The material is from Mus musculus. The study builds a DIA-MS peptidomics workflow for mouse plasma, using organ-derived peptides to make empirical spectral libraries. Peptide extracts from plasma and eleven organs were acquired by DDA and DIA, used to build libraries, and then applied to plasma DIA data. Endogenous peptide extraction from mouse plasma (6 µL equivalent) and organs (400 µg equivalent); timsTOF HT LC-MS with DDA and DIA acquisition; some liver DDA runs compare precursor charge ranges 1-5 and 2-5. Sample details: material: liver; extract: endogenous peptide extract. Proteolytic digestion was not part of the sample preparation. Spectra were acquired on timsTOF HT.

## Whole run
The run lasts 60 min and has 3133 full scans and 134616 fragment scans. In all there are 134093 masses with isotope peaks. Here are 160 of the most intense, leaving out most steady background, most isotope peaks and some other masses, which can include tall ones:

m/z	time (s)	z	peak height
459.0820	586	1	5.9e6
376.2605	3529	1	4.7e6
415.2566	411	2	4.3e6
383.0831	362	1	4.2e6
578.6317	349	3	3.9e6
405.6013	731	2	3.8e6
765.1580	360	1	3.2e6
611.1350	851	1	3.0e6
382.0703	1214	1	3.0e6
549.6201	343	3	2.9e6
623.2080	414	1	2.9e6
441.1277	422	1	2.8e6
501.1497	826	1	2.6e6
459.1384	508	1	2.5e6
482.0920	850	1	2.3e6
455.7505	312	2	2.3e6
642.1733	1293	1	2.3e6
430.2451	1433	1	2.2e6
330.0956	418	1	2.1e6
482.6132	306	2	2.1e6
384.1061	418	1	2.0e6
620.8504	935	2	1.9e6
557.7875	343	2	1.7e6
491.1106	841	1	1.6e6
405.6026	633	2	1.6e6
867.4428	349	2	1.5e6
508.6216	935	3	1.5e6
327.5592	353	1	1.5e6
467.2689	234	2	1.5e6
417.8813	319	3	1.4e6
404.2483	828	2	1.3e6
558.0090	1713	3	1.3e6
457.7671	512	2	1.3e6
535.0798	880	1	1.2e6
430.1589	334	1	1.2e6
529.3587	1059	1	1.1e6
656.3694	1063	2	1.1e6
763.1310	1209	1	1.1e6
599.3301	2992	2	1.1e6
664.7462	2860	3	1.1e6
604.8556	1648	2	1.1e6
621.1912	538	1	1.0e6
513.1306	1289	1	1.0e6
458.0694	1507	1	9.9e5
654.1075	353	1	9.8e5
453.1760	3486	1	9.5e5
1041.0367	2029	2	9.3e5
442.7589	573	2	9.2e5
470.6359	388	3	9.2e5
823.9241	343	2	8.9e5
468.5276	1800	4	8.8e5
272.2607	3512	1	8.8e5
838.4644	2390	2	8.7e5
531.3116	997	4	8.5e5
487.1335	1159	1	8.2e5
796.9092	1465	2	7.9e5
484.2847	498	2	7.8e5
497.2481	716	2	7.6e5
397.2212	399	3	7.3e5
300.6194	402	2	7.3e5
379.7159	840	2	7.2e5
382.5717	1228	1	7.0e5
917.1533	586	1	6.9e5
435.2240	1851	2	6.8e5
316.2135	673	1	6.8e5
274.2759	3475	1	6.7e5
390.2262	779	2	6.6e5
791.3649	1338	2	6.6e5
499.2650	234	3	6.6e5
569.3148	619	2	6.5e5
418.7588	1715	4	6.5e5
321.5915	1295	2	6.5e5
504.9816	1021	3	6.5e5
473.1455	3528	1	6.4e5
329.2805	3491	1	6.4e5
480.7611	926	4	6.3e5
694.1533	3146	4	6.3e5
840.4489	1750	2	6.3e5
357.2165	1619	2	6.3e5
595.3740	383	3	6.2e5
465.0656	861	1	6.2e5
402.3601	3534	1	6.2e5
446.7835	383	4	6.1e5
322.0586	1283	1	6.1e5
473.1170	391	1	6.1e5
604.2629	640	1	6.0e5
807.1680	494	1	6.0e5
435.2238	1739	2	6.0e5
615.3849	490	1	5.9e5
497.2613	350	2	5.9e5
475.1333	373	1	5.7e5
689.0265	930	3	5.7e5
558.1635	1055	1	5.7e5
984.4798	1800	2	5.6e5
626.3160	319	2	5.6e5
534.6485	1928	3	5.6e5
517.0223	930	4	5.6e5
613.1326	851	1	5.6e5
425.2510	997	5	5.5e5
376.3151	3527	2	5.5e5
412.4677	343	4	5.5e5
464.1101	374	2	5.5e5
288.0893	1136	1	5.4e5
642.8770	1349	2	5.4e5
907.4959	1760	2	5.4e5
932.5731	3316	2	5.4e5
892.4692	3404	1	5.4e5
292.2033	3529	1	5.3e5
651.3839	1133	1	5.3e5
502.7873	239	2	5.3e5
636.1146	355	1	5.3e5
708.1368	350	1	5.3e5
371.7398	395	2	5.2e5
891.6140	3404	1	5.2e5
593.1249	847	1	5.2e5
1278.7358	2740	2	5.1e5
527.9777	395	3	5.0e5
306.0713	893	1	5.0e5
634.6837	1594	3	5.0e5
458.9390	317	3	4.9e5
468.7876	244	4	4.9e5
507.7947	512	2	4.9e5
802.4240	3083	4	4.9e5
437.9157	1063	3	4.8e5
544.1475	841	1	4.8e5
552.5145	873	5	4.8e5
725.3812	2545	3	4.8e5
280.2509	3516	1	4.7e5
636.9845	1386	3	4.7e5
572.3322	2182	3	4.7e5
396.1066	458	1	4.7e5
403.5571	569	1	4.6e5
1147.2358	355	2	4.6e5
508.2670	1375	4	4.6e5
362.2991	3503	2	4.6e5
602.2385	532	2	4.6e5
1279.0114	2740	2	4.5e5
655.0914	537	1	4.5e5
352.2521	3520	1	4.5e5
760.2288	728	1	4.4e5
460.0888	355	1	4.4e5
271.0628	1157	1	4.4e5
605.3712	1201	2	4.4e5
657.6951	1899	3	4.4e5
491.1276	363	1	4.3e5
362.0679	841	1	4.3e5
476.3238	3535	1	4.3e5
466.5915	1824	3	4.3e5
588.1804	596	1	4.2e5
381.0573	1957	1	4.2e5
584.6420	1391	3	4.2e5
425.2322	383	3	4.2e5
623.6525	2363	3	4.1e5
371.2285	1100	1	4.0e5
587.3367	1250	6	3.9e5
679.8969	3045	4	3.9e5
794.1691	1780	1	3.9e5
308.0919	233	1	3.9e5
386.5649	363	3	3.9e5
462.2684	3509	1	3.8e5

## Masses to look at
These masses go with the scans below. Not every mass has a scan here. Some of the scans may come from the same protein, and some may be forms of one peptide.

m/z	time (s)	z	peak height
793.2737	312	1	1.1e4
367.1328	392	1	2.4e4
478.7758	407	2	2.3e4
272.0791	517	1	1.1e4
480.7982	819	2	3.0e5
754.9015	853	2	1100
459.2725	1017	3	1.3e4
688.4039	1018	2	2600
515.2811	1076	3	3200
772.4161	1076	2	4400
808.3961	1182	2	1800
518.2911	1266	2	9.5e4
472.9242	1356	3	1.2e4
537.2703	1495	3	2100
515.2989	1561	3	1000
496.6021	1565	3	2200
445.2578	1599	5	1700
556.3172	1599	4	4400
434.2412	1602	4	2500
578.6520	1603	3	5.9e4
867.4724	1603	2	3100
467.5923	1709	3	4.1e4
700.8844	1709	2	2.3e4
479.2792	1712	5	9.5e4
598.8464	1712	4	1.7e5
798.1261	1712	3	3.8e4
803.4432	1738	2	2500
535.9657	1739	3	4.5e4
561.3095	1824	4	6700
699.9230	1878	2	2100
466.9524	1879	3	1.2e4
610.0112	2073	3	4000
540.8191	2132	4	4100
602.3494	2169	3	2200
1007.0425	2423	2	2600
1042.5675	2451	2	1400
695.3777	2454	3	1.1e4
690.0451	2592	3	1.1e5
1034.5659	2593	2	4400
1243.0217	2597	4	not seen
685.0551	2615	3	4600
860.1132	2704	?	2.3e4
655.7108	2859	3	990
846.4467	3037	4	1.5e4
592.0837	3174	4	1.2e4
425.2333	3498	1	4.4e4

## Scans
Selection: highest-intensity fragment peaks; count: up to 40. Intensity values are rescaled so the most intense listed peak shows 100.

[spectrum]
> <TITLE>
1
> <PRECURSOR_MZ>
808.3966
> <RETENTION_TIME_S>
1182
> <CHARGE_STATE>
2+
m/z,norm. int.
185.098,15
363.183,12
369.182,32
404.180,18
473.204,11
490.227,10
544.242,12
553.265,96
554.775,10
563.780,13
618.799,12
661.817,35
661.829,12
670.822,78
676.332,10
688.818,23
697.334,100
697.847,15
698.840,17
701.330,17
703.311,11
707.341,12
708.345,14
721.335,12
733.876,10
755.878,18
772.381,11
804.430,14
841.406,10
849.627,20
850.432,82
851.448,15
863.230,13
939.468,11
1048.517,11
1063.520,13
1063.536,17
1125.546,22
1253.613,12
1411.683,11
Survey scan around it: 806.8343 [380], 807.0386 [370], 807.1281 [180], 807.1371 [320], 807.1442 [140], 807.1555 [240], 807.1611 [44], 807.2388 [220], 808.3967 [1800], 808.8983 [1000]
Candidates, best first:
- PSPSPSPSLSSTQSAVS [0.90]
Peaks accounted for: 363.183 (y4) | 1063.520 (y11) | 369.182 (b4) | 553.265 (b6) | 850.432 (b9) | 1125.546 (b12) | 1253.613 (b13) | 1411.683 (b15) | 404.180 (int(SSTQ))

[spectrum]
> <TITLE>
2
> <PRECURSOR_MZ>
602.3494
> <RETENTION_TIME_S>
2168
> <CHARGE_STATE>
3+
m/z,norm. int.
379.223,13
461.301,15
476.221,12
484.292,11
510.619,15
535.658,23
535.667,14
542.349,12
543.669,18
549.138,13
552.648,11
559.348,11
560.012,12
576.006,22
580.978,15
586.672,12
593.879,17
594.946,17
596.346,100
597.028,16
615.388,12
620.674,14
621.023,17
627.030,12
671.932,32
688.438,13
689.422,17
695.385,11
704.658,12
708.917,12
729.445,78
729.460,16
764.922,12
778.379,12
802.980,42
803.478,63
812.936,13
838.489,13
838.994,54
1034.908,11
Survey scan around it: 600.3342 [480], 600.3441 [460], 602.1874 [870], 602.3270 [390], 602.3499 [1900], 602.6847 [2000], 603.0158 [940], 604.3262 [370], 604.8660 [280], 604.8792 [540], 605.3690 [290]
Candidates, best first:
- EAFDLLRSGKSIRTVL [0.90]
Peaks accounted for: 688.438 (y6) | 615.388 (y11^2) | 671.932 (y12^2) | 729.445 (y13^2) | 802.980 (y14^2) | 535.658 (y14^3) | 596.346 (parent-18^3) | 803.478 (y14^2 iso1)

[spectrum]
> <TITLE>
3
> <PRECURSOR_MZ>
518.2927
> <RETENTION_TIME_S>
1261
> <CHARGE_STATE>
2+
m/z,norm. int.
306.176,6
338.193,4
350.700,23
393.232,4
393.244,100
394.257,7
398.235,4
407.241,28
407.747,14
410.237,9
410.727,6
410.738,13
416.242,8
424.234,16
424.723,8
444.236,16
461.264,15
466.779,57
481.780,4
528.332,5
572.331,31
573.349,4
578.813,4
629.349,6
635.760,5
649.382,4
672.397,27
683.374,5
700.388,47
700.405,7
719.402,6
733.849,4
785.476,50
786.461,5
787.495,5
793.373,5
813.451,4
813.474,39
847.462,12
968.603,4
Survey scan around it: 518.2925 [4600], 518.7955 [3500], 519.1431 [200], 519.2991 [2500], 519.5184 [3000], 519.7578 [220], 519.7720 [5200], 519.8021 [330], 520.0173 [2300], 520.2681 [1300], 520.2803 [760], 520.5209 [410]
Candidates, best first:
- RTWKGAIFG [0.99]
Peaks accounted for: 444.236 (b3) | 572.331 (b4) | 629.349 (b5) | 700.388 (b6) | 350.700 (b6^2) | 813.474 (b7) | 407.241 (b7^2) | 306.176 (b5-18^2) | 398.235 (b7-18^2) | 416.242 (a3) | 672.397 (a6) | 785.476 (a7)

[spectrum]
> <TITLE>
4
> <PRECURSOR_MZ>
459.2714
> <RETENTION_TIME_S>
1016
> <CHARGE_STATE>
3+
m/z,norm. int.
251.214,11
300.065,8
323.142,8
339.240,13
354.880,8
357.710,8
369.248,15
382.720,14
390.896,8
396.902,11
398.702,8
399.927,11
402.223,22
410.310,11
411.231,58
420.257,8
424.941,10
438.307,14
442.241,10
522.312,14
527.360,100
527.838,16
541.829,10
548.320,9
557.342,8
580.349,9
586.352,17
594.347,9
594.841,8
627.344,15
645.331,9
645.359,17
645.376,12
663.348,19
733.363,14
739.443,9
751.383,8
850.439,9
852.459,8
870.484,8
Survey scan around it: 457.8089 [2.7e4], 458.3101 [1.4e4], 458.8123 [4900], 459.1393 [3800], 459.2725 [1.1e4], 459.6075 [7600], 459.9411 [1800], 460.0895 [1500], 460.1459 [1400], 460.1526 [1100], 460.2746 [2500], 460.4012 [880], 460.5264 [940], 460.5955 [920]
Candidates, best first:
- GFKSKDSVPKLVA [0.99]
Peaks accounted for: 527.360 (y5) | 522.312 (y10^2) | 586.352 (y11^2) | 548.320 (b5) | 663.348 (b6) | 594.347 (b11^2) | 645.331 (b6-18) | 733.363 (b7-17) | 339.240 (int(PKL)) | 438.307 (int(VPKL))

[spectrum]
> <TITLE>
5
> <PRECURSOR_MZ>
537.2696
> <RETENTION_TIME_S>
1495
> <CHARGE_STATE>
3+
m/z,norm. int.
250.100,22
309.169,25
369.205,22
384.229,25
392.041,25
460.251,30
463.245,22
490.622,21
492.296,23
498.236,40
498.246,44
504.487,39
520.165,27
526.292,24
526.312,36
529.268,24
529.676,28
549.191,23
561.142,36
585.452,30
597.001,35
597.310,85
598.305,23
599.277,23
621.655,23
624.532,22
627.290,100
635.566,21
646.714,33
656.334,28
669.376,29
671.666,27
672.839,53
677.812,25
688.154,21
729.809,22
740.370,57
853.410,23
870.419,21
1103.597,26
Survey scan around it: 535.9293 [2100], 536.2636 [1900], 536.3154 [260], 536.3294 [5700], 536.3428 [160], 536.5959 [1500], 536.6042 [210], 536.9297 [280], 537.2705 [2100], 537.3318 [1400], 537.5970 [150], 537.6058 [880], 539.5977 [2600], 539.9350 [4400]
Candidates, best first:
- HQPTYLSWVEGRH [0.99]
Peaks accounted for: 369.205 (y3) | 498.246 (y4) | 597.310 (y5) | 870.419 (y7) | 672.839 (y11^2) | 627.290 (b5) | 740.370 (b6) | 853.410 (y7-17) | 498.236 (b8-18^2)

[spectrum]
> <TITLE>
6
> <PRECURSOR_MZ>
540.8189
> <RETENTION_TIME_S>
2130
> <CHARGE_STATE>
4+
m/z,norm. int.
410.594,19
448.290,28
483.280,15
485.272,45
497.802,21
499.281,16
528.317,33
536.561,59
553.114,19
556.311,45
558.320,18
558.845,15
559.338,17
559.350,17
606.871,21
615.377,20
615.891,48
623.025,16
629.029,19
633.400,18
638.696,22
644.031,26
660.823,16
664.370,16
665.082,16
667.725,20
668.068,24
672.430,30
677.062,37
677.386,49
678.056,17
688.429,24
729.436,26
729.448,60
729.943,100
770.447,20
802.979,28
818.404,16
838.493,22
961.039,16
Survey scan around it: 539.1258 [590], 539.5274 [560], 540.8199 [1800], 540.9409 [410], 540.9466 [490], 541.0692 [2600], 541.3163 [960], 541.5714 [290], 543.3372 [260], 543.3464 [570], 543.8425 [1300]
Relative to scan 2, this peptide measures about 355.22 Da heavier. The peaks in common include that scan's y6, y11^2, y13^2 and y14^2.
Candidates, best first:
- KINEAFDLLRSGKSIRTVL [0.99]
Peaks accounted for: 688.429 (y6) | 558.845 (y10^2) | 615.377 (y11^2) | 410.594 (y11^3) | 448.290 (y12^3) | 729.448 (y13^2) | 802.979 (y14^2) | 838.493 (y15^2) | 559.338 (y15^3) | 678.056 (y18^3) | 485.272 (b4) | 556.311 (b5) | 818.404 (b7) | 558.320 (b15^3) | 644.031 (b17^3) | 677.062 (b18^3) | 606.871 (y11-17^2) | 528.317 (a5) | 536.561 (parent-17^4) | 559.350 (y10^2 iso1) | 729.943 (y13^2 iso1)

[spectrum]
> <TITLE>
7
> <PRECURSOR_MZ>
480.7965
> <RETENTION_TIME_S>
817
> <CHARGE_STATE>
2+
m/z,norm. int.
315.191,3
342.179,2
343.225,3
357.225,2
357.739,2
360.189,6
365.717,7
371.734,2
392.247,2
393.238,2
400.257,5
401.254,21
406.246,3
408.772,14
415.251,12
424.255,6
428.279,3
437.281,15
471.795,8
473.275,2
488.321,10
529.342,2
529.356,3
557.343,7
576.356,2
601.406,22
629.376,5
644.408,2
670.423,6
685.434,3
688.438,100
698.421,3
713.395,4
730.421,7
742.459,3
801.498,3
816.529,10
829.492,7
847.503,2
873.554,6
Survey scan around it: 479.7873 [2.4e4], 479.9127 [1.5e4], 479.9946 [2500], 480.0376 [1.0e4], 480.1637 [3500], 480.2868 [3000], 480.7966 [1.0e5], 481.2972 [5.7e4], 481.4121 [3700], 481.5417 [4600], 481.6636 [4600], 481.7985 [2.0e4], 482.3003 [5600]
Candidates, best first:
- SGKSIRTVL [0.99]
Peaks accounted for: 488.321 (y4) | 601.406 (y5) | 688.438 (y6) | 816.529 (y7) | 408.772 (y7^2) | 873.554 (y8) | 437.281 (y8^2) | 360.189 (b4) | 473.275 (b5) | 629.376 (b6) | 315.191 (b6^2) | 730.421 (b7) | 365.717 (b7^2) | 829.492 (b8) | 415.251 (b8^2) | 670.423 (y6-18) | 400.257 (y7-17^2) | 428.279 (y8-18^2) | 342.179 (b4-18) | 713.395 (b7-17) | 406.246 (b8-18^2) | 801.498 (a8) | 471.795 (parent-18^2) | 357.225 (int(SIR))

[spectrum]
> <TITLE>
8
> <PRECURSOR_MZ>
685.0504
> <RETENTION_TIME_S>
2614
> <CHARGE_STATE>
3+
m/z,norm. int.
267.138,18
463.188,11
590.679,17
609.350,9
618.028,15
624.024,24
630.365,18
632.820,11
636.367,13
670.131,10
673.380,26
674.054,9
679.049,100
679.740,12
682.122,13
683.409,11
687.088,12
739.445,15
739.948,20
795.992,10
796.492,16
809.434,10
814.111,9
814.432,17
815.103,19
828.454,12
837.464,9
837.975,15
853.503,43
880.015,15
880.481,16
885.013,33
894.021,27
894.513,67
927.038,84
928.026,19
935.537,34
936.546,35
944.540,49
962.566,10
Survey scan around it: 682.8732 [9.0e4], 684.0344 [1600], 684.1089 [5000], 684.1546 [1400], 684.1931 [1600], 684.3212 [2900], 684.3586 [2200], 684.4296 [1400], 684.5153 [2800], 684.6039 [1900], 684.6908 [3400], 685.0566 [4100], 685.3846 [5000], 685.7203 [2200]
Compared with scan 2, this peptide measures about 248.10 Da heavier. Shifted by that mass, divided by the ion's charge: scan 2's y6 to 936.546 (y8 here), y11^2 to 739.445 (y13^2 here), y12^2 to 795.992 (y14^2 here), y13^2 to 853.503 (y15^2 here), y14^2 to 927.038 (y16^2 here).
Candidates, best first:
- EAFDLLRSGKSIRTVLTF [0.99]
Peaks accounted for: 267.138 (y2) | 936.546 (y8) | 739.445 (y13^2) | 795.992 (y14^2) | 853.503 (y15^2) | 927.038 (y16^2) | 962.566 (y17^2) | 463.188 (b4) | 837.464 (b15^2) | 894.021 (b16^2) | 944.540 (b17^2) | 828.454 (b15-18^2) | 885.013 (b16-18^2) | 935.537 (b17-18^2) | 679.049 (parent-18^3) | 739.948 (y13^2 iso1) | 796.492 (y14^2 iso1)

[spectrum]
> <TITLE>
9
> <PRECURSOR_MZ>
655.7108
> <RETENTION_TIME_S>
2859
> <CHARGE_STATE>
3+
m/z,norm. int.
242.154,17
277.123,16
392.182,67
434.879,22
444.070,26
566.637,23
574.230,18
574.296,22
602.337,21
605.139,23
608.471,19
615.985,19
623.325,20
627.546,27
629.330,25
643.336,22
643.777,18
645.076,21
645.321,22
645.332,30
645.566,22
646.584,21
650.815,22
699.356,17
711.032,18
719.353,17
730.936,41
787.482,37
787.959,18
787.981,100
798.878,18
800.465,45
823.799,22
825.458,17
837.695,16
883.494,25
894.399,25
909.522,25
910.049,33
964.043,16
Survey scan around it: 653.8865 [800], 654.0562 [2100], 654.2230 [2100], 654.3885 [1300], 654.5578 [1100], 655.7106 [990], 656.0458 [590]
Candidates, best first:
- AKKFPLDPLITHVLPFE [0.90]
Peaks accounted for: 392.182 (y3) | 883.494 (y15^2) | 800.465 (b7) | 730.936 (b13^2) | 787.482 (b14^2) | 909.522 (b16^2) | 277.123 (y2-18)

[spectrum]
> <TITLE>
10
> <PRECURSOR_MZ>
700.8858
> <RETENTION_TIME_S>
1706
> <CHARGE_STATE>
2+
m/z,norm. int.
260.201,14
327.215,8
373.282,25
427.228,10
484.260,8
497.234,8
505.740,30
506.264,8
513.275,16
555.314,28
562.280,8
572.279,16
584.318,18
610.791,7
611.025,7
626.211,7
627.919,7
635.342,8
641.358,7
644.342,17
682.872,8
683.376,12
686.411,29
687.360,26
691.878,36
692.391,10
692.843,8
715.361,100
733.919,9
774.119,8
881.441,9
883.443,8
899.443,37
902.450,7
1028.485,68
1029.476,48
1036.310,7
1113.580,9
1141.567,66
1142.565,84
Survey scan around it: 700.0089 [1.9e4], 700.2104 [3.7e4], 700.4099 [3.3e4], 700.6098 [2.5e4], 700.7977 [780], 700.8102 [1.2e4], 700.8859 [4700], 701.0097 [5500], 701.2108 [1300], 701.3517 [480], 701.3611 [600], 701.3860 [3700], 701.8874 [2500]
Candidates, best first:
- GLRGEAMPSELKL [0.99]
Peaks accounted for: 260.201 (y2) | 373.282 (y3) | 686.411 (y6) | 327.215 (b3) | 513.275 (b5) | 584.318 (b6) | 715.361 (b7) | 899.443 (b9) | 1028.485 (b10) | 1141.567 (b11) | 635.342 (b12^2) | 881.441 (b9-18) | 505.740 (b10-18^2) | 562.280 (b11-18^2) | 687.360 (a7) | 1113.580 (a11) | 691.878 (parent-18^2) | 555.314 (int(PSELK)) | 1142.565 (b11 iso1)

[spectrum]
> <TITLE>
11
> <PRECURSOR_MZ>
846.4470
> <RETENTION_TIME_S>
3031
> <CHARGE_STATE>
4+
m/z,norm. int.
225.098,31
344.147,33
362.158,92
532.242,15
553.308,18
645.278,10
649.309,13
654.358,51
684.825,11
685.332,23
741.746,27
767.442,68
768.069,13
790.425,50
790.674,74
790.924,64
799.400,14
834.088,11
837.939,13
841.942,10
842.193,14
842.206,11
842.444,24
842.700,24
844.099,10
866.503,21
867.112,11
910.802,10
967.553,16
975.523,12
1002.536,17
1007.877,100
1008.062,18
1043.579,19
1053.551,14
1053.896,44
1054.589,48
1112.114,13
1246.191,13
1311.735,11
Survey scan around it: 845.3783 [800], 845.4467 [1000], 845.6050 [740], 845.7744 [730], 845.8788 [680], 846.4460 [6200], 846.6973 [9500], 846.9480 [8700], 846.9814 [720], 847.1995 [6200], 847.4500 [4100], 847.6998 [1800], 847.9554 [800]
Candidates, best first: not identified

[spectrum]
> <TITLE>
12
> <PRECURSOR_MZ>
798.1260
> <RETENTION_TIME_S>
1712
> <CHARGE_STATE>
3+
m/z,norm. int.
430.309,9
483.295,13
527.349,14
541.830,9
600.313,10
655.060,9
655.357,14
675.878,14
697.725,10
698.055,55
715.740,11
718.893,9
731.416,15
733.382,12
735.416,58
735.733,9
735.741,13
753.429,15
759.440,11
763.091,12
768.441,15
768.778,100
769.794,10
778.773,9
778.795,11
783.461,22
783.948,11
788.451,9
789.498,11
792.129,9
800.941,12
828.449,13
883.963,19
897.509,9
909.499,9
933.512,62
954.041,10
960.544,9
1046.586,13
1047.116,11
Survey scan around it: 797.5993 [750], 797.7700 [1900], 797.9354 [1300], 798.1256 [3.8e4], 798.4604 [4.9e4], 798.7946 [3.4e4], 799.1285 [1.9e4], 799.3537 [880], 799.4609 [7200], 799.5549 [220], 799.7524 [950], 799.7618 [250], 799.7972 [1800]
Candidates, best first:
- RTWKGAIFGGFKSKDSVPKLVA [0.60]
- something unlisted [0.40]
Peaks accounted for: 430.309 (y4) | 527.349 (y5) | 960.544 (b8) | 718.893 (b13^2) | 883.963 (b16^2) | 933.512 (b17^2) | 792.129 (parent-18^3)

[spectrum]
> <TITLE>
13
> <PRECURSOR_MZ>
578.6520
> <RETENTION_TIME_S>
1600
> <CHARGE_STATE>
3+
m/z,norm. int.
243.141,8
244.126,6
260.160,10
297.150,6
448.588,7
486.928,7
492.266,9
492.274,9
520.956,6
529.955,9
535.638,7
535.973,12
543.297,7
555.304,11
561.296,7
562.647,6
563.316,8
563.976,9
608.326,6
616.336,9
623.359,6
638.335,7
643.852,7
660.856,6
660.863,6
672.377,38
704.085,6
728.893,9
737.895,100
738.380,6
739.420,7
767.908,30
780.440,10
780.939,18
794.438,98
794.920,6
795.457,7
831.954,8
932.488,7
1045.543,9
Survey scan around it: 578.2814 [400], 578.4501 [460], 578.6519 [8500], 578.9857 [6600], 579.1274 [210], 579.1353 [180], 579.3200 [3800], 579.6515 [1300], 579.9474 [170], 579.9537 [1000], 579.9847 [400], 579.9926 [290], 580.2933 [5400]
Candidates, best first:
- AKDVKFGADARALMLQ [0.99]
Peaks accounted for: 260.160 (y2) | 1045.543 (y10) | 660.856 (y12^2) | 767.908 (y14^2) | 831.954 (y15^2) | 932.488 (b9) | 672.377 (b13^2) | 737.895 (b14^2) | 794.438 (b15^2) | 297.150 (b3-18) | 728.893 (b14-18^2)

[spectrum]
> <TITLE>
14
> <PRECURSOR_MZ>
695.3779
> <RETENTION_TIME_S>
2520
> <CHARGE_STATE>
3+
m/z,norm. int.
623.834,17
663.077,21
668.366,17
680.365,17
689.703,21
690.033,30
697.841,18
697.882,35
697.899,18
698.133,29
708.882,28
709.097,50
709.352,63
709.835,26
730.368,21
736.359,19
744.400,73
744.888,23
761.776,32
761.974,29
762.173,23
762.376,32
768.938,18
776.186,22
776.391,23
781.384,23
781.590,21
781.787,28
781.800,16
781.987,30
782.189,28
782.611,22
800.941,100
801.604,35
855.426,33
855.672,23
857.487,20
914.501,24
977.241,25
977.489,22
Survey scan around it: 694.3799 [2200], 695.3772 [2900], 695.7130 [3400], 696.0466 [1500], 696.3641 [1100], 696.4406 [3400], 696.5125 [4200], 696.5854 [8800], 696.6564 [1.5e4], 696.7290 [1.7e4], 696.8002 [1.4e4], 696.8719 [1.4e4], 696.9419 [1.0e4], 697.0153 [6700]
Candidates, best first:
- AANNLLAGLRGEAM(+15.99)PSELKL [0.90]
Peaks accounted for: 623.834 (y11^2) | 680.365 (y12^2) | 708.882 (y13^2) | 744.400 (y14^2) | 800.941 (y15^2) | 857.487 (y16^2) | 914.501 (y17^2) | 668.366 (b7) | 768.938 (y15-64^2) | 689.703 (parent-17^3) | 690.033 (parent-17^3 iso1)

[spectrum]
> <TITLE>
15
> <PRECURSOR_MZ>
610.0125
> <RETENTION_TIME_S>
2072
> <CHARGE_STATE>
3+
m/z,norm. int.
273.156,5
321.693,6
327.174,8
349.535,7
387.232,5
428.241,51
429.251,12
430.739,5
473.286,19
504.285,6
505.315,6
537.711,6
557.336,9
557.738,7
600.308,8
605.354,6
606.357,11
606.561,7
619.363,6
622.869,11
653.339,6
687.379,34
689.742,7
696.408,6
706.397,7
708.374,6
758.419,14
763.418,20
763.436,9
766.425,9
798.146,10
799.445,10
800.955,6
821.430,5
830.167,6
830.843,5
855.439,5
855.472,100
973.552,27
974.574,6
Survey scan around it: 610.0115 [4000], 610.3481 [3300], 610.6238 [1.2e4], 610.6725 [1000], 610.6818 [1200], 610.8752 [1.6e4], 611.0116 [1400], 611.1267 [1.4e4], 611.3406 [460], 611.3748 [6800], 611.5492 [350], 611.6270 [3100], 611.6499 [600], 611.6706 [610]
Candidates, best first:
- MKVFVTGPLPAEGRAALA [0.90]
Peaks accounted for: 687.379 (y7) | 758.419 (y8) | 855.472 (y9) | 428.241 (y9^2) | 605.354 (b5) | 706.397 (b6) | 763.418 (b7) | 430.739 (b8^2) | 973.552 (b9)

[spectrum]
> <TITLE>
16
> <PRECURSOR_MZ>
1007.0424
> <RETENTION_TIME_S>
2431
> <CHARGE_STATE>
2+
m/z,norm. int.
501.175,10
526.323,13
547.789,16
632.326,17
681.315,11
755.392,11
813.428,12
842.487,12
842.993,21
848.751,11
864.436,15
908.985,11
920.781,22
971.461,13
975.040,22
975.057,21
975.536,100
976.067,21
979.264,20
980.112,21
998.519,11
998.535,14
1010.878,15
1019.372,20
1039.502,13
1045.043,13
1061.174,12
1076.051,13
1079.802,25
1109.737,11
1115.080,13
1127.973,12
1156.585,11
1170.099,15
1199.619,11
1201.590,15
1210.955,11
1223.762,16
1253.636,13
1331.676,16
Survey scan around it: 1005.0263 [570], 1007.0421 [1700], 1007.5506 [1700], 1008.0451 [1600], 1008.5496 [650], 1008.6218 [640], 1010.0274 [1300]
Candidates, best first:
- ANNLLAGLRGEAM(+15.99)PSELKL [0.50]
- something unlisted [0.50]
Peaks accounted for: 975.040 (parent-64^2) | 998.535 (parent-17^2)

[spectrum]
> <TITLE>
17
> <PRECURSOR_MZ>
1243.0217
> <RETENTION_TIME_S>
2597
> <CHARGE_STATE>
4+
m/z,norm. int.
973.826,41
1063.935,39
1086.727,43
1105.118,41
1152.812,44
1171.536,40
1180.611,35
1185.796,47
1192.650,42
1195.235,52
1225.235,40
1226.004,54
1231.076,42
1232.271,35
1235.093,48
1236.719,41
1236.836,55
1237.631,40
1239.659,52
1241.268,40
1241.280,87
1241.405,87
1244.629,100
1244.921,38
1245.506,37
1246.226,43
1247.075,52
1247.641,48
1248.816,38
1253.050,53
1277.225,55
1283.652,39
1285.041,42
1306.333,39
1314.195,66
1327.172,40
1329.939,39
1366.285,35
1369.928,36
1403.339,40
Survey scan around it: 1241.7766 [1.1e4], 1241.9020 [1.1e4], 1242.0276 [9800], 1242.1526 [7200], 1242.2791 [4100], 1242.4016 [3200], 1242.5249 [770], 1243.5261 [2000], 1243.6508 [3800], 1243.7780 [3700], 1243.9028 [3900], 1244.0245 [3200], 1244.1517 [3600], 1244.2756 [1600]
Candidates, best first: no confident match

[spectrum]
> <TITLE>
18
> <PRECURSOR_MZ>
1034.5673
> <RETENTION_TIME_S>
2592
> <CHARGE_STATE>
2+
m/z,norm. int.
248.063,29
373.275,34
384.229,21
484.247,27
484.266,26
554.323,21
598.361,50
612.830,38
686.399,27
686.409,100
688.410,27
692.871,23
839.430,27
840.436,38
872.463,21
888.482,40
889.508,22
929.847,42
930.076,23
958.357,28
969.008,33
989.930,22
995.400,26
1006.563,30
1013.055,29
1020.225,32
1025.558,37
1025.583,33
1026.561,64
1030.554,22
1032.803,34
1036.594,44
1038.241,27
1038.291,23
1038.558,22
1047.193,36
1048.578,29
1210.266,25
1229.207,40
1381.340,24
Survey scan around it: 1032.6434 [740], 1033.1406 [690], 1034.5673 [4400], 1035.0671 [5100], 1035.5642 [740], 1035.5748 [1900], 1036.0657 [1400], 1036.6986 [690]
Against scan 10, the neutral mass is about 667.36 Da heavier. Shared peaks include scan 10's y3 and y6. Shifted by that mass, divided by the ion's charge: that scan's b12^2 to 969.008 (b19^2 here).
Candidates, best first:
- AANNLLAGLRGEAMPSELKL [0.90]
Peaks accounted for: 373.275 (y3) | 686.409 (y6) | 888.482 (y8) | 484.247 (b5) | 969.008 (b19^2) | 839.430 (b17-18^2) | 1025.558 (parent-18^2) | 384.229 (int(GLRG))

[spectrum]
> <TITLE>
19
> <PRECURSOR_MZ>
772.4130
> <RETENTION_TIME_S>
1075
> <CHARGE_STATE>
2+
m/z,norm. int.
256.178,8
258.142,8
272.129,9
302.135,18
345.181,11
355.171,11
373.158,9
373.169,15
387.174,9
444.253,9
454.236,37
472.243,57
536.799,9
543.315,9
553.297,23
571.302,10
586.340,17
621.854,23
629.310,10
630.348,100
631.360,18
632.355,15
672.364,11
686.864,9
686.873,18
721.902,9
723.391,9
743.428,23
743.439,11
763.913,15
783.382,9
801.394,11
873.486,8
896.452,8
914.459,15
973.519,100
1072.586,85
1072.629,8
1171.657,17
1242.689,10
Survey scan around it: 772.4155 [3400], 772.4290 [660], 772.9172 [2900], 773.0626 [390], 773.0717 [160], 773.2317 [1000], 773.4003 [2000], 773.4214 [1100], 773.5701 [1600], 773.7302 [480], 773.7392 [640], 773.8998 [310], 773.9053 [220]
Candidates, best first:
- TAEAVVTEIPKEEK [0.99]
Peaks accounted for: 630.348 (y5) | 743.428 (y6) | 973.519 (y8) | 1072.586 (y9) | 536.799 (y9^2) | 1171.657 (y10) | 586.340 (y10^2) | 1242.689 (y11) | 621.854 (y11^2) | 721.902 (y13^2) | 302.135 (b3) | 373.169 (b4) | 472.243 (b5) | 571.302 (b6) | 672.364 (b7) | 801.394 (b8) | 258.142 (y2-18) | 454.236 (b5-18) | 553.297 (b6-18) | 783.382 (b8-18) | 543.315 (a6) | 763.913 (parent-17^2)

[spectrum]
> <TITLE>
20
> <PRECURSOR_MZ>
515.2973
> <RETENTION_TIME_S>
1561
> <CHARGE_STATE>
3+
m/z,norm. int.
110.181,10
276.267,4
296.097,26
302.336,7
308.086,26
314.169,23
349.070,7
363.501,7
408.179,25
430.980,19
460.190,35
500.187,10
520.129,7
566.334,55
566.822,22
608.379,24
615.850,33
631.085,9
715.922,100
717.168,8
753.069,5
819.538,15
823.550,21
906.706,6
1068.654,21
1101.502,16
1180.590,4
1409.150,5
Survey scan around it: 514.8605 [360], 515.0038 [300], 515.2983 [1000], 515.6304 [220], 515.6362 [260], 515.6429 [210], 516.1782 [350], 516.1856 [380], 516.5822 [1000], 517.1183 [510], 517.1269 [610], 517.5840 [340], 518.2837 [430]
Candidates, best first:
- (+42.01)-ASLVPLKEKKLM(+15.99)E [0.90]
Peaks accounted for: 408.179 (y3) | 566.334 (y9^2) | 615.850 (y10^2) | 715.922 (y12^2) | 314.169 (b3)

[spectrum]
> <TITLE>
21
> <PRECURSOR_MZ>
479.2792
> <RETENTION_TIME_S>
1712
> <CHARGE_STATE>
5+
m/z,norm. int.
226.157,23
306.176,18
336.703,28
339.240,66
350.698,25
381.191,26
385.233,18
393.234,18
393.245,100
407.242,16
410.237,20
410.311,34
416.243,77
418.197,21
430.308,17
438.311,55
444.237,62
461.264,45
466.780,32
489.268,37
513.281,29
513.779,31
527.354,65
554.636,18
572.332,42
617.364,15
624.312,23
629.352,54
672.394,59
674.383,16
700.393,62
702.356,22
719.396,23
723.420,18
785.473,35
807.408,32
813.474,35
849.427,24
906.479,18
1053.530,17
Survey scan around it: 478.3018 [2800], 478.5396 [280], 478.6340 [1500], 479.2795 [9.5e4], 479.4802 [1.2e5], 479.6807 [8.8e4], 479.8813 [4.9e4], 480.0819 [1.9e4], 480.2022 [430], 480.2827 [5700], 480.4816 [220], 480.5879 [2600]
Compared with scan 3, the neutral mass is about 1356.79 Da heavier. Shared peaks include scan 3's b3, b4, b5, b6, b6^2, b7 and b7^2.
Candidates, best first:
- RTWKGAIFGGFKSKDSVPKLVA [0.90]
Peaks accounted for: 430.308 (y4) | 527.354 (y5) | 444.237 (b3) | 572.332 (b4) | 629.352 (b5) | 700.393 (b6) | 350.698 (b6^2) | 813.474 (b7) | 407.242 (b7^2) | 306.176 (b5-18^2) | 416.243 (a3) | 672.394 (a6) | 339.240 (int(PKL)) | 418.197 (int(SKDS)) | 438.311 (int(VPKL))

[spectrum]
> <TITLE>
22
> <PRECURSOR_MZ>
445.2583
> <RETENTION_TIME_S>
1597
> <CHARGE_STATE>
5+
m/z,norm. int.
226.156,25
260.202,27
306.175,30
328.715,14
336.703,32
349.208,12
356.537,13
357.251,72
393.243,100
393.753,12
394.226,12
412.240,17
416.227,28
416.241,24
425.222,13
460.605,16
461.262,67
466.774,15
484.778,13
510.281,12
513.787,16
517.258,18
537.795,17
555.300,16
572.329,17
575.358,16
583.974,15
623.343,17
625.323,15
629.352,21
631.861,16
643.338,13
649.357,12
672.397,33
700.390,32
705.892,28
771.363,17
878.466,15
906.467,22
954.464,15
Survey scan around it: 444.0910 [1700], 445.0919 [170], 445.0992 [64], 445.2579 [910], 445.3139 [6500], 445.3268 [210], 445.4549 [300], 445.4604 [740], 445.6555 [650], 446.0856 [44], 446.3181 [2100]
Relative to scan 21, the neutral mass is about 170.10 Da lighter. Shared peaks include that scan's b4, b5 and b6. Moved by the same mass: scan 21's y4 to 260.202 (y2 here), y5 to 357.251 (y3 here).
Candidates, best first:
- RTWKGAIFGGFKSKDSVPKL [0.90]
Peaks accounted for: 260.202 (y2) | 357.251 (y3) | 631.861 (y12^2) | 572.329 (b4) | 629.352 (b5) | 700.390 (b6) | 537.795 (b10^2) | 623.343 (y12-17^2) | 555.300 (b4-17) | 306.175 (b5-18^2) | 416.241 (a3) | 672.397 (a6) | 416.227 (int(TWK))

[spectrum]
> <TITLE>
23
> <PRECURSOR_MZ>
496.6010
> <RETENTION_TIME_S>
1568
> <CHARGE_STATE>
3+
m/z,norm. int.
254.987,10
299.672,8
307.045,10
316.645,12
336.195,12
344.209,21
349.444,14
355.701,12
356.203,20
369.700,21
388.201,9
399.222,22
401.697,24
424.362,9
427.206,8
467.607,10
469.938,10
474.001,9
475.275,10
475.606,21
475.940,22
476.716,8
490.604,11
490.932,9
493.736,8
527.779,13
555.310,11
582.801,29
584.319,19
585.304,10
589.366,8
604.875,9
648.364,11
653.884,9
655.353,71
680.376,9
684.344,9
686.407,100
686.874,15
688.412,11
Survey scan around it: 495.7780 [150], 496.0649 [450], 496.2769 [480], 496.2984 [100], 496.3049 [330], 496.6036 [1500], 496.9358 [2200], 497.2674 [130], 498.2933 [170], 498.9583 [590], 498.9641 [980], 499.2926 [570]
Candidates, best first:
- AGLRGEAM(+15.99)PSELKL [0.90]
Peaks accounted for: 589.366 (y5) | 686.407 (y6) | 680.376 (y12^2) | 584.319 (b6) | 655.353 (b7) | 401.697 (b8^2) | 493.736 (b10^2) | 490.604 (parent-18^3) | 490.932 (parent-17^3)

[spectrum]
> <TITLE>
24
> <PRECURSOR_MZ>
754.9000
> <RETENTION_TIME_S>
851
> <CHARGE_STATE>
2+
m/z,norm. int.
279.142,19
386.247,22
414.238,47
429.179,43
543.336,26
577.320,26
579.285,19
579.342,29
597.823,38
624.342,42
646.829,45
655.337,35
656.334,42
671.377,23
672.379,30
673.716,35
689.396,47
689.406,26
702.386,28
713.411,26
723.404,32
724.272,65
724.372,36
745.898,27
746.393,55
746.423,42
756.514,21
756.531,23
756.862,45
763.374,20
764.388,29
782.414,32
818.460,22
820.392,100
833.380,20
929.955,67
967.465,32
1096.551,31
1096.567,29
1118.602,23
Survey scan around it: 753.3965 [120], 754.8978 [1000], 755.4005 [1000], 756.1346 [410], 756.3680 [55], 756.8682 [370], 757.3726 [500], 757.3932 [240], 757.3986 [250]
Compared with scan 13, this peptide measures about 225.15 Da lighter. Shared peaks include scan 13's b13^2. Moved by the same mass, divided by the ion's charge: that scan's y10 to 820.392 (y8 here), y14^2 to 655.337 (y12^2 here).
Candidates, best first:
- AKDVKFGADARALM(+15.99) [0.99]
Peaks accounted for: 279.142 (y2) | 577.320 (y5) | 763.374 (y7) | 820.392 (y8) | 967.465 (y9) | 597.823 (y11^2) | 655.337 (y12^2) | 414.238 (b4) | 689.396 (b6) | 746.423 (b7) | 672.379 (b13^2) | 646.829 (y12-17^2) | 671.377 (b6-18) | 745.898 (parent-18^2) | 746.393 (parent-17^2)

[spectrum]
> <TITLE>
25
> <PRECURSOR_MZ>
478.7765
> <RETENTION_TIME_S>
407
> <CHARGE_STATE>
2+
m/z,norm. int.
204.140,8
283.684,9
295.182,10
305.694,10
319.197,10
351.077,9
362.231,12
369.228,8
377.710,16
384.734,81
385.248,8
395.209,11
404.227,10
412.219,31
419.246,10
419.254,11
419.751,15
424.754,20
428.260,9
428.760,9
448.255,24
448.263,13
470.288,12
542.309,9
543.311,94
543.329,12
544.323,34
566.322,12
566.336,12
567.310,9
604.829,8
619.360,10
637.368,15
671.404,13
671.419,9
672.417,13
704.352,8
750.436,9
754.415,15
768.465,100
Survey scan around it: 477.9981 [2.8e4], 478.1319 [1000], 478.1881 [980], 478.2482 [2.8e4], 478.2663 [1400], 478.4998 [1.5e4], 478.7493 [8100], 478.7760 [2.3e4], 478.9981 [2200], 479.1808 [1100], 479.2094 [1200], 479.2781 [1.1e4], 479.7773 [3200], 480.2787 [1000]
Candidates, best first:
- TSPKPDKAL [0.99]
Peaks accounted for: 543.311 (y5) | 671.404 (y6) | 768.465 (y7) | 384.734 (y7^2) | 754.415 (b7) | 377.710 (b7^2) | 750.436 (y7-18) | 419.246 (y8-18^2) | 404.227 (b8-18^2) | 412.219 (int(PDKA)) | 637.368 (int(PKPDKA))

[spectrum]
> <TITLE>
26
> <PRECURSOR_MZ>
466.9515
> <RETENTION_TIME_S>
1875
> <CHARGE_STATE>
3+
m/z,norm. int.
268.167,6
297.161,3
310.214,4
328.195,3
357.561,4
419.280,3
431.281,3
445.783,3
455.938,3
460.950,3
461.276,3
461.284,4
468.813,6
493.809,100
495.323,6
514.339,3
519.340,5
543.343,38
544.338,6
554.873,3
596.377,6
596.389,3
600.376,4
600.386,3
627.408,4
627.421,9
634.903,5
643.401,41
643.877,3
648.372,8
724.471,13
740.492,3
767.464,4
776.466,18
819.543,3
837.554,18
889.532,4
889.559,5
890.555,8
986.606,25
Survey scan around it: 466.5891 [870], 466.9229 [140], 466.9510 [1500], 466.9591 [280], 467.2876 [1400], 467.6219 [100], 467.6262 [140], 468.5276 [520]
Compared with scan 20, the neutral mass is about 145.04 Da lighter. Shifted by that mass, divided by the ion's charge: scan 20's y9^2 to 493.809 (y8^2 here), y10^2 to 543.343 (y9^2 here), y12^2 to 643.401 (y11^2 here).
Candidates, best first:
- (+42.01)-ASLVPLKEKKLM [0.99]
Peaks accounted for: 519.340 (y4) | 648.372 (y5) | 776.466 (y6) | 889.559 (y7) | 986.606 (y8) | 493.809 (y8^2) | 543.343 (y9^2) | 643.401 (y11^2) | 460.950 (parent-18^3) | 461.276 (parent-17^3) | 310.214 (int(LVP)) | 514.339 (int(KEKK)) | 596.377 (int(PLKEK)) | 724.471 (int(PLKEKK)) | 461.284 (parent-18^3 iso1)

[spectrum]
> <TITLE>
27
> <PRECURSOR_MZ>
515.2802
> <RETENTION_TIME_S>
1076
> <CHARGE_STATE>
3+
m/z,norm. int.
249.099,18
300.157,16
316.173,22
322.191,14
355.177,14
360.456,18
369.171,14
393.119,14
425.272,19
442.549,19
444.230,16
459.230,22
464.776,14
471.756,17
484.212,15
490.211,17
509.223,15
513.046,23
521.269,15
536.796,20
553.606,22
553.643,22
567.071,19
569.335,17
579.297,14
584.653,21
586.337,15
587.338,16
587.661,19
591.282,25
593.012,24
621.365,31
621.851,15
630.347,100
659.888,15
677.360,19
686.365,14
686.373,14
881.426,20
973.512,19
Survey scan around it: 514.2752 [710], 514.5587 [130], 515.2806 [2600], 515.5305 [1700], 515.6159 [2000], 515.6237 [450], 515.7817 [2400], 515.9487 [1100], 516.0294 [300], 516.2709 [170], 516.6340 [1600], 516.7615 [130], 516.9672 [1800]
Same neutral mass as scan 19, in a different charge state and at about the same time. The peaks in common include scan 19's y5, y8, y9^2, y10^2 and y11^2.
Candidates, best first:
- TAEAVVTEIPKEEK [0.90]
Peaks accounted for: 630.347 (y5) | 973.512 (y8) | 536.796 (y9^2) | 586.337 (y10^2) | 621.851 (y11^2) | 686.373 (y12^2) | 677.360 (y12-18^2) | 300.157 (int(EAV))

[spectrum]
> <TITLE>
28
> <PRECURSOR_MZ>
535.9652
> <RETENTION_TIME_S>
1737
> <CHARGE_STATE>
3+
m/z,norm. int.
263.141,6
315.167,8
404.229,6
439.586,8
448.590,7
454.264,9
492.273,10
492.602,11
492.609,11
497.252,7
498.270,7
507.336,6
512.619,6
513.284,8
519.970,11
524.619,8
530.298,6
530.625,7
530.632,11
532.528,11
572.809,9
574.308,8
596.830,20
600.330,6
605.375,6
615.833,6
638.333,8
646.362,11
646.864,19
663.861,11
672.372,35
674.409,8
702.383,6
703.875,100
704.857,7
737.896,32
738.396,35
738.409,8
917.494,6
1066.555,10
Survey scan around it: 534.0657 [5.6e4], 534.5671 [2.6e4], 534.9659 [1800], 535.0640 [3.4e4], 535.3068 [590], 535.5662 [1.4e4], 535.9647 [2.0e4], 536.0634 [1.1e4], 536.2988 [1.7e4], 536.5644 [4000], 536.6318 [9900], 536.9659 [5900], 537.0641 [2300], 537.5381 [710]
Against scan 13, the neutral mass is about 128.06 Da lighter. The peaks in common include that scan's b13^2 and b14^2. Shifted by that mass, divided by the ion's charge: that scan's y10 to 917.494 (y9 here), y12^2 to 596.830 (y11^2 here), y14^2 to 703.875 (y13^2 here).
Candidates, best first:
- AKDVKFGADARALML [0.99]
Peaks accounted for: 263.141 (y2) | 674.409 (y6) | 917.494 (y9) | 596.830 (y11^2) | 646.362 (y12^2) | 703.875 (y13^2) | 315.167 (b3) | 615.833 (b12^2) | 672.372 (b13^2) | 737.896 (b14^2) | 663.861 (b13-17^2) | 404.229 (int(KFGA)) | 738.396 (b14^2 iso1)

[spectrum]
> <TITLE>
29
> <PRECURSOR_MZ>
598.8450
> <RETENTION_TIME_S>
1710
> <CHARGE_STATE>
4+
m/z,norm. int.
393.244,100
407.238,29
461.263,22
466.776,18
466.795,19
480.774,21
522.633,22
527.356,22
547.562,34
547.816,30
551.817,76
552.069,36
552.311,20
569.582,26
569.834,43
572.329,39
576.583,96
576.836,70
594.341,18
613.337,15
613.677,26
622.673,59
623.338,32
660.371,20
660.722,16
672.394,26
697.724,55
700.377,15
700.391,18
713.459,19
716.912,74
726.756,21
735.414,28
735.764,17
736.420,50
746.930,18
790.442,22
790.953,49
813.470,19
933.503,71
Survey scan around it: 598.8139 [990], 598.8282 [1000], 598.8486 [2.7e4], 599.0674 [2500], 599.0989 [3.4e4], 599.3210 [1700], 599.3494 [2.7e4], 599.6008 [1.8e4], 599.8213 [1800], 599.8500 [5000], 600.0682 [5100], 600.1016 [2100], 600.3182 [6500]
The same neutral mass as scan 21, at another charge and at about the same time. Shared peaks include scan 21's b4, b6, b7, b7^2 and y5.
Candidates, best first:
- RTWKGAIFGGFKSKDSVPKLVA [0.90]
Peaks accounted for: 527.356 (y5) | 713.459 (y7) | 716.912 (y14^2) | 790.442 (y15^2) | 572.329 (b4) | 700.391 (b6) | 813.470 (b7) | 407.238 (b7^2) | 480.774 (b8^2) | 933.503 (b17^2) | 622.673 (b17^3) | 697.724 (b19^3) | 735.414 (b20^3) | 672.394 (a6) | 594.341 (parent-18^4)

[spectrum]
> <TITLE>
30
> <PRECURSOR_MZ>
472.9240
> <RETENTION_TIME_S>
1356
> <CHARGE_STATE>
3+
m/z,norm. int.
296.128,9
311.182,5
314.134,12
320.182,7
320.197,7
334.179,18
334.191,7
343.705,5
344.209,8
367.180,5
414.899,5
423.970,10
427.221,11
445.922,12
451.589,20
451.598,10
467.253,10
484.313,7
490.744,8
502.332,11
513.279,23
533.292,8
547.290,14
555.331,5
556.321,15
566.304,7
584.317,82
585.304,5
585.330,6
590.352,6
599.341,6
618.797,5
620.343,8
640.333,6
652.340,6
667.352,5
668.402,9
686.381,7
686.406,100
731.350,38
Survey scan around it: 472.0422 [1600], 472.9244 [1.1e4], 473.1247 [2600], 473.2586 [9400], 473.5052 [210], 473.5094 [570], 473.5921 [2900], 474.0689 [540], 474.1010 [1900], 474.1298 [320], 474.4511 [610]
Relative to scan 10, this peptide measures about 15.99 Da heavier. Recurring here: scan 10's b5, b6 and y6. Moved by the same mass: that scan's b7 to 731.350.
Candidates, best first:
- GLRGEAM(+15.99)PSELKL [0.90]
Peaks accounted for: 502.332 (y4) | 686.406 (y6) | 343.705 (y6^2) | 513.279 (b5) | 584.317 (b6) | 731.350 (b7) | 484.313 (y4-18) | 668.402 (y6-18) | 566.304 (b6-18) | 667.352 (b7-64) | 556.321 (a6) | 451.589 (parent-64^3) | 467.253 (parent-17^3) | 314.134 (int(PSE)) | 427.221 (int(PSEL))

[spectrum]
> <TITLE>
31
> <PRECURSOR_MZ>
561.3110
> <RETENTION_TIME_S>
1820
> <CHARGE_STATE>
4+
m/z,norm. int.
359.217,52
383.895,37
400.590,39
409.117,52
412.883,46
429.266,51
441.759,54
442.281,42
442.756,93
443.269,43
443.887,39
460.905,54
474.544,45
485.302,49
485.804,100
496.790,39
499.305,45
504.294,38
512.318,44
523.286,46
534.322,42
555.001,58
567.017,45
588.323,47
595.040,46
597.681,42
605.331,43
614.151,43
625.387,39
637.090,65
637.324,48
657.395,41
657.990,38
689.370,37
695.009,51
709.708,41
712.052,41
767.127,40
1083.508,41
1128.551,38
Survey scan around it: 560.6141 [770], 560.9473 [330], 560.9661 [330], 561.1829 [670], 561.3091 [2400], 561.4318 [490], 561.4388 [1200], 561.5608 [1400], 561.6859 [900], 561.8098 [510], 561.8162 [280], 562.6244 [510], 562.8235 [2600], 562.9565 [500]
Candidates, best first: unidentified

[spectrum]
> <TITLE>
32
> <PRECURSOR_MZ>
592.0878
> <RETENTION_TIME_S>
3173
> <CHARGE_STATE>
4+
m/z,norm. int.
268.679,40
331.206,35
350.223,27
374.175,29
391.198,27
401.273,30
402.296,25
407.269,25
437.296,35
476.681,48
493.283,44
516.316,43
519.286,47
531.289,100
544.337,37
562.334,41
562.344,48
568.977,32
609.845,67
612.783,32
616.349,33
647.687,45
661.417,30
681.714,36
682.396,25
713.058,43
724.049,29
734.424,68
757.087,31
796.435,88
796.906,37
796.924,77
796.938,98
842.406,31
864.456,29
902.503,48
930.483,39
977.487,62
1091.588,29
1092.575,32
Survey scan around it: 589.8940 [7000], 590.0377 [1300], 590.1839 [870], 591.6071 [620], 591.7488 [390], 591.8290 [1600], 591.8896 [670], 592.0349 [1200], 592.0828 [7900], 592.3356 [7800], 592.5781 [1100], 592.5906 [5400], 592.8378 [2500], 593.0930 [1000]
Candidates, best first:
- PLITHVLPFEKINEAFDLLR [0.90]
Peaks accounted for: 516.316 (y4) | 734.424 (y6) | 977.487 (y8) | 609.845 (y10^2) | 796.435 (y13^2) | 531.289 (y13^3) | 568.977 (y14^3) | 902.503 (y15^2) | 647.687 (y16^3) | 562.334 (b5) | 331.206 (b6^2) | 407.269 (b4-18) | 796.938 (y13^2 iso1)

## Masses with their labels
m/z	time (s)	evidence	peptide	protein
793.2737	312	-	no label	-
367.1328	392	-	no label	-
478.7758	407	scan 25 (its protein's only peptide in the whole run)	TSPKPDKAL	Rdh16f2 (rests on one peptide)
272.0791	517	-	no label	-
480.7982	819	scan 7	SGKSIRTVL	Adh1 (or a close relative)
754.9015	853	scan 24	AKDVKFGADARALM(+15.99)	Hspd1
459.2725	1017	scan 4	GFKSKDSVPKLVA	Adh1
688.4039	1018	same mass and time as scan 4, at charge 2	GFKSKDSVPKLVA	Adh1
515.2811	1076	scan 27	TAEAVVTEIPKEEK	Hspd1
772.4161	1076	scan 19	TAEAVVTEIPKEEK	Hspd1
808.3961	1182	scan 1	PSPSPSPSLSSTQSAVS	Ndufs7
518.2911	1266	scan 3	RTWKGAIFG	Adh1
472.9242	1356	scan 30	GLRGEAM(+15.99)PSELKL	Grhpr
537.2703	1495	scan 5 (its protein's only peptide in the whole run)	HQPTYLSWVEGRH	Pex1 (rests on one peptide)
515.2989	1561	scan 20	(+42.01)-ASLVPLKEKKLM(+15.99)E	Atp5mf
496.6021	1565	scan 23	AGLRGEAM(+15.99)PSELKL	Grhpr
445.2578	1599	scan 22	RTWKGAIFGGFKSKDSVPKL	Adh1
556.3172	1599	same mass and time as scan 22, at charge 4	RTWKGAIFGGFKSKDSVPKL	Adh1
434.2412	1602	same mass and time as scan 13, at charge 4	AKDVKFGADARALMLQ	Hspd1
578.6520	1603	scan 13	AKDVKFGADARALMLQ	Hspd1
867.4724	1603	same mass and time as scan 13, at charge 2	AKDVKFGADARALMLQ	Hspd1
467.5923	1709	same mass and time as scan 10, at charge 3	GLRGEAMPSELKL	Grhpr
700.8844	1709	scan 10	GLRGEAMPSELKL	Grhpr
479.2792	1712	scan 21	RTWKGAIFGGFKSKDSVPKLVA	Adh1
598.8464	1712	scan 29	RTWKGAIFGGFKSKDSVPKLVA	Adh1
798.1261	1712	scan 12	RTWKGAIFGGFKSKDSVPKLVA (uncertain)	Adh1, if the peptide is right
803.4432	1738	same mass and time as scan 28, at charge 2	AKDVKFGADARALML	Hspd1
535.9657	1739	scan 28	AKDVKFGADARALML	Hspd1
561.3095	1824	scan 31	no label	-
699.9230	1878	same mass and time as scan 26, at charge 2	(+42.01)-ASLVPLKEKKLM	Atp5mf
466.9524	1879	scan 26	(+42.01)-ASLVPLKEKKLM	Atp5mf
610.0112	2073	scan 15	MKVFVTGPLPAEGRAALA	Grhpr
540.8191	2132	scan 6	KINEAFDLLRSGKSIRTVL	Adh1
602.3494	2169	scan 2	EAFDLLRSGKSIRTVL	Adh1
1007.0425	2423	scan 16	ANNLLAGLRGEAM(+15.99)PSELKL (uncertain)	Grhpr, if the peptide is right
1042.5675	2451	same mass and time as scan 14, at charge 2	AANNLLAGLRGEAM(+15.99)PSELKL	Grhpr
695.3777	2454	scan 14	AANNLLAGLRGEAM(+15.99)PSELKL	Grhpr
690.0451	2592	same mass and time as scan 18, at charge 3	AANNLLAGLRGEAMPSELKL	Grhpr
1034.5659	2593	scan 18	AANNLLAGLRGEAMPSELKL	Grhpr
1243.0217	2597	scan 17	no label	-
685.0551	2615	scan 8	EAFDLLRSGKSIRTVLTF	Adh1
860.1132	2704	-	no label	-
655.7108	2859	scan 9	AKKFPLDPLITHVLPFE	Adh1
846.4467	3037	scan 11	no label	-
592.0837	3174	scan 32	PLITHVLPFEKINEAFDLLR	Adh1
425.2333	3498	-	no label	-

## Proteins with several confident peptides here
- Scans 2, 3, 4, 6, 7, 8, 9, 21, 22, 29 and 32: 10 peptides of Alcohol dehydrogenase 1 (Adh1, P00329). These scans cover residues 313-334 and 338-375 of its 375 residues. 1 of the peptides could also come from a close relative. Scan 12 may belong here too.
- Scans 10, 14, 15, 18, 23 and 30: 4 peptides of Glyoxylate reductase/hydroxypyruvate reductase (Grhpr, Q91Z53). These scans cover residues 7-24 and 309-328 of its 328 residues. Scan 16 may belong here too.
- Scans 13, 19, 24, 27 and 28: 4 peptides of 60 kDa heat shock protein, mitochondrial (Hspd1, P63038). These scans cover residues 27-42 and 541-554 of its 573 residues.
- Scans 20 and 26: 2 peptides of ATP synthase F(0) complex subunit f, mitochondrial (Atp5mf, P56135). These scans cover residues 2-14 of its 88 residues.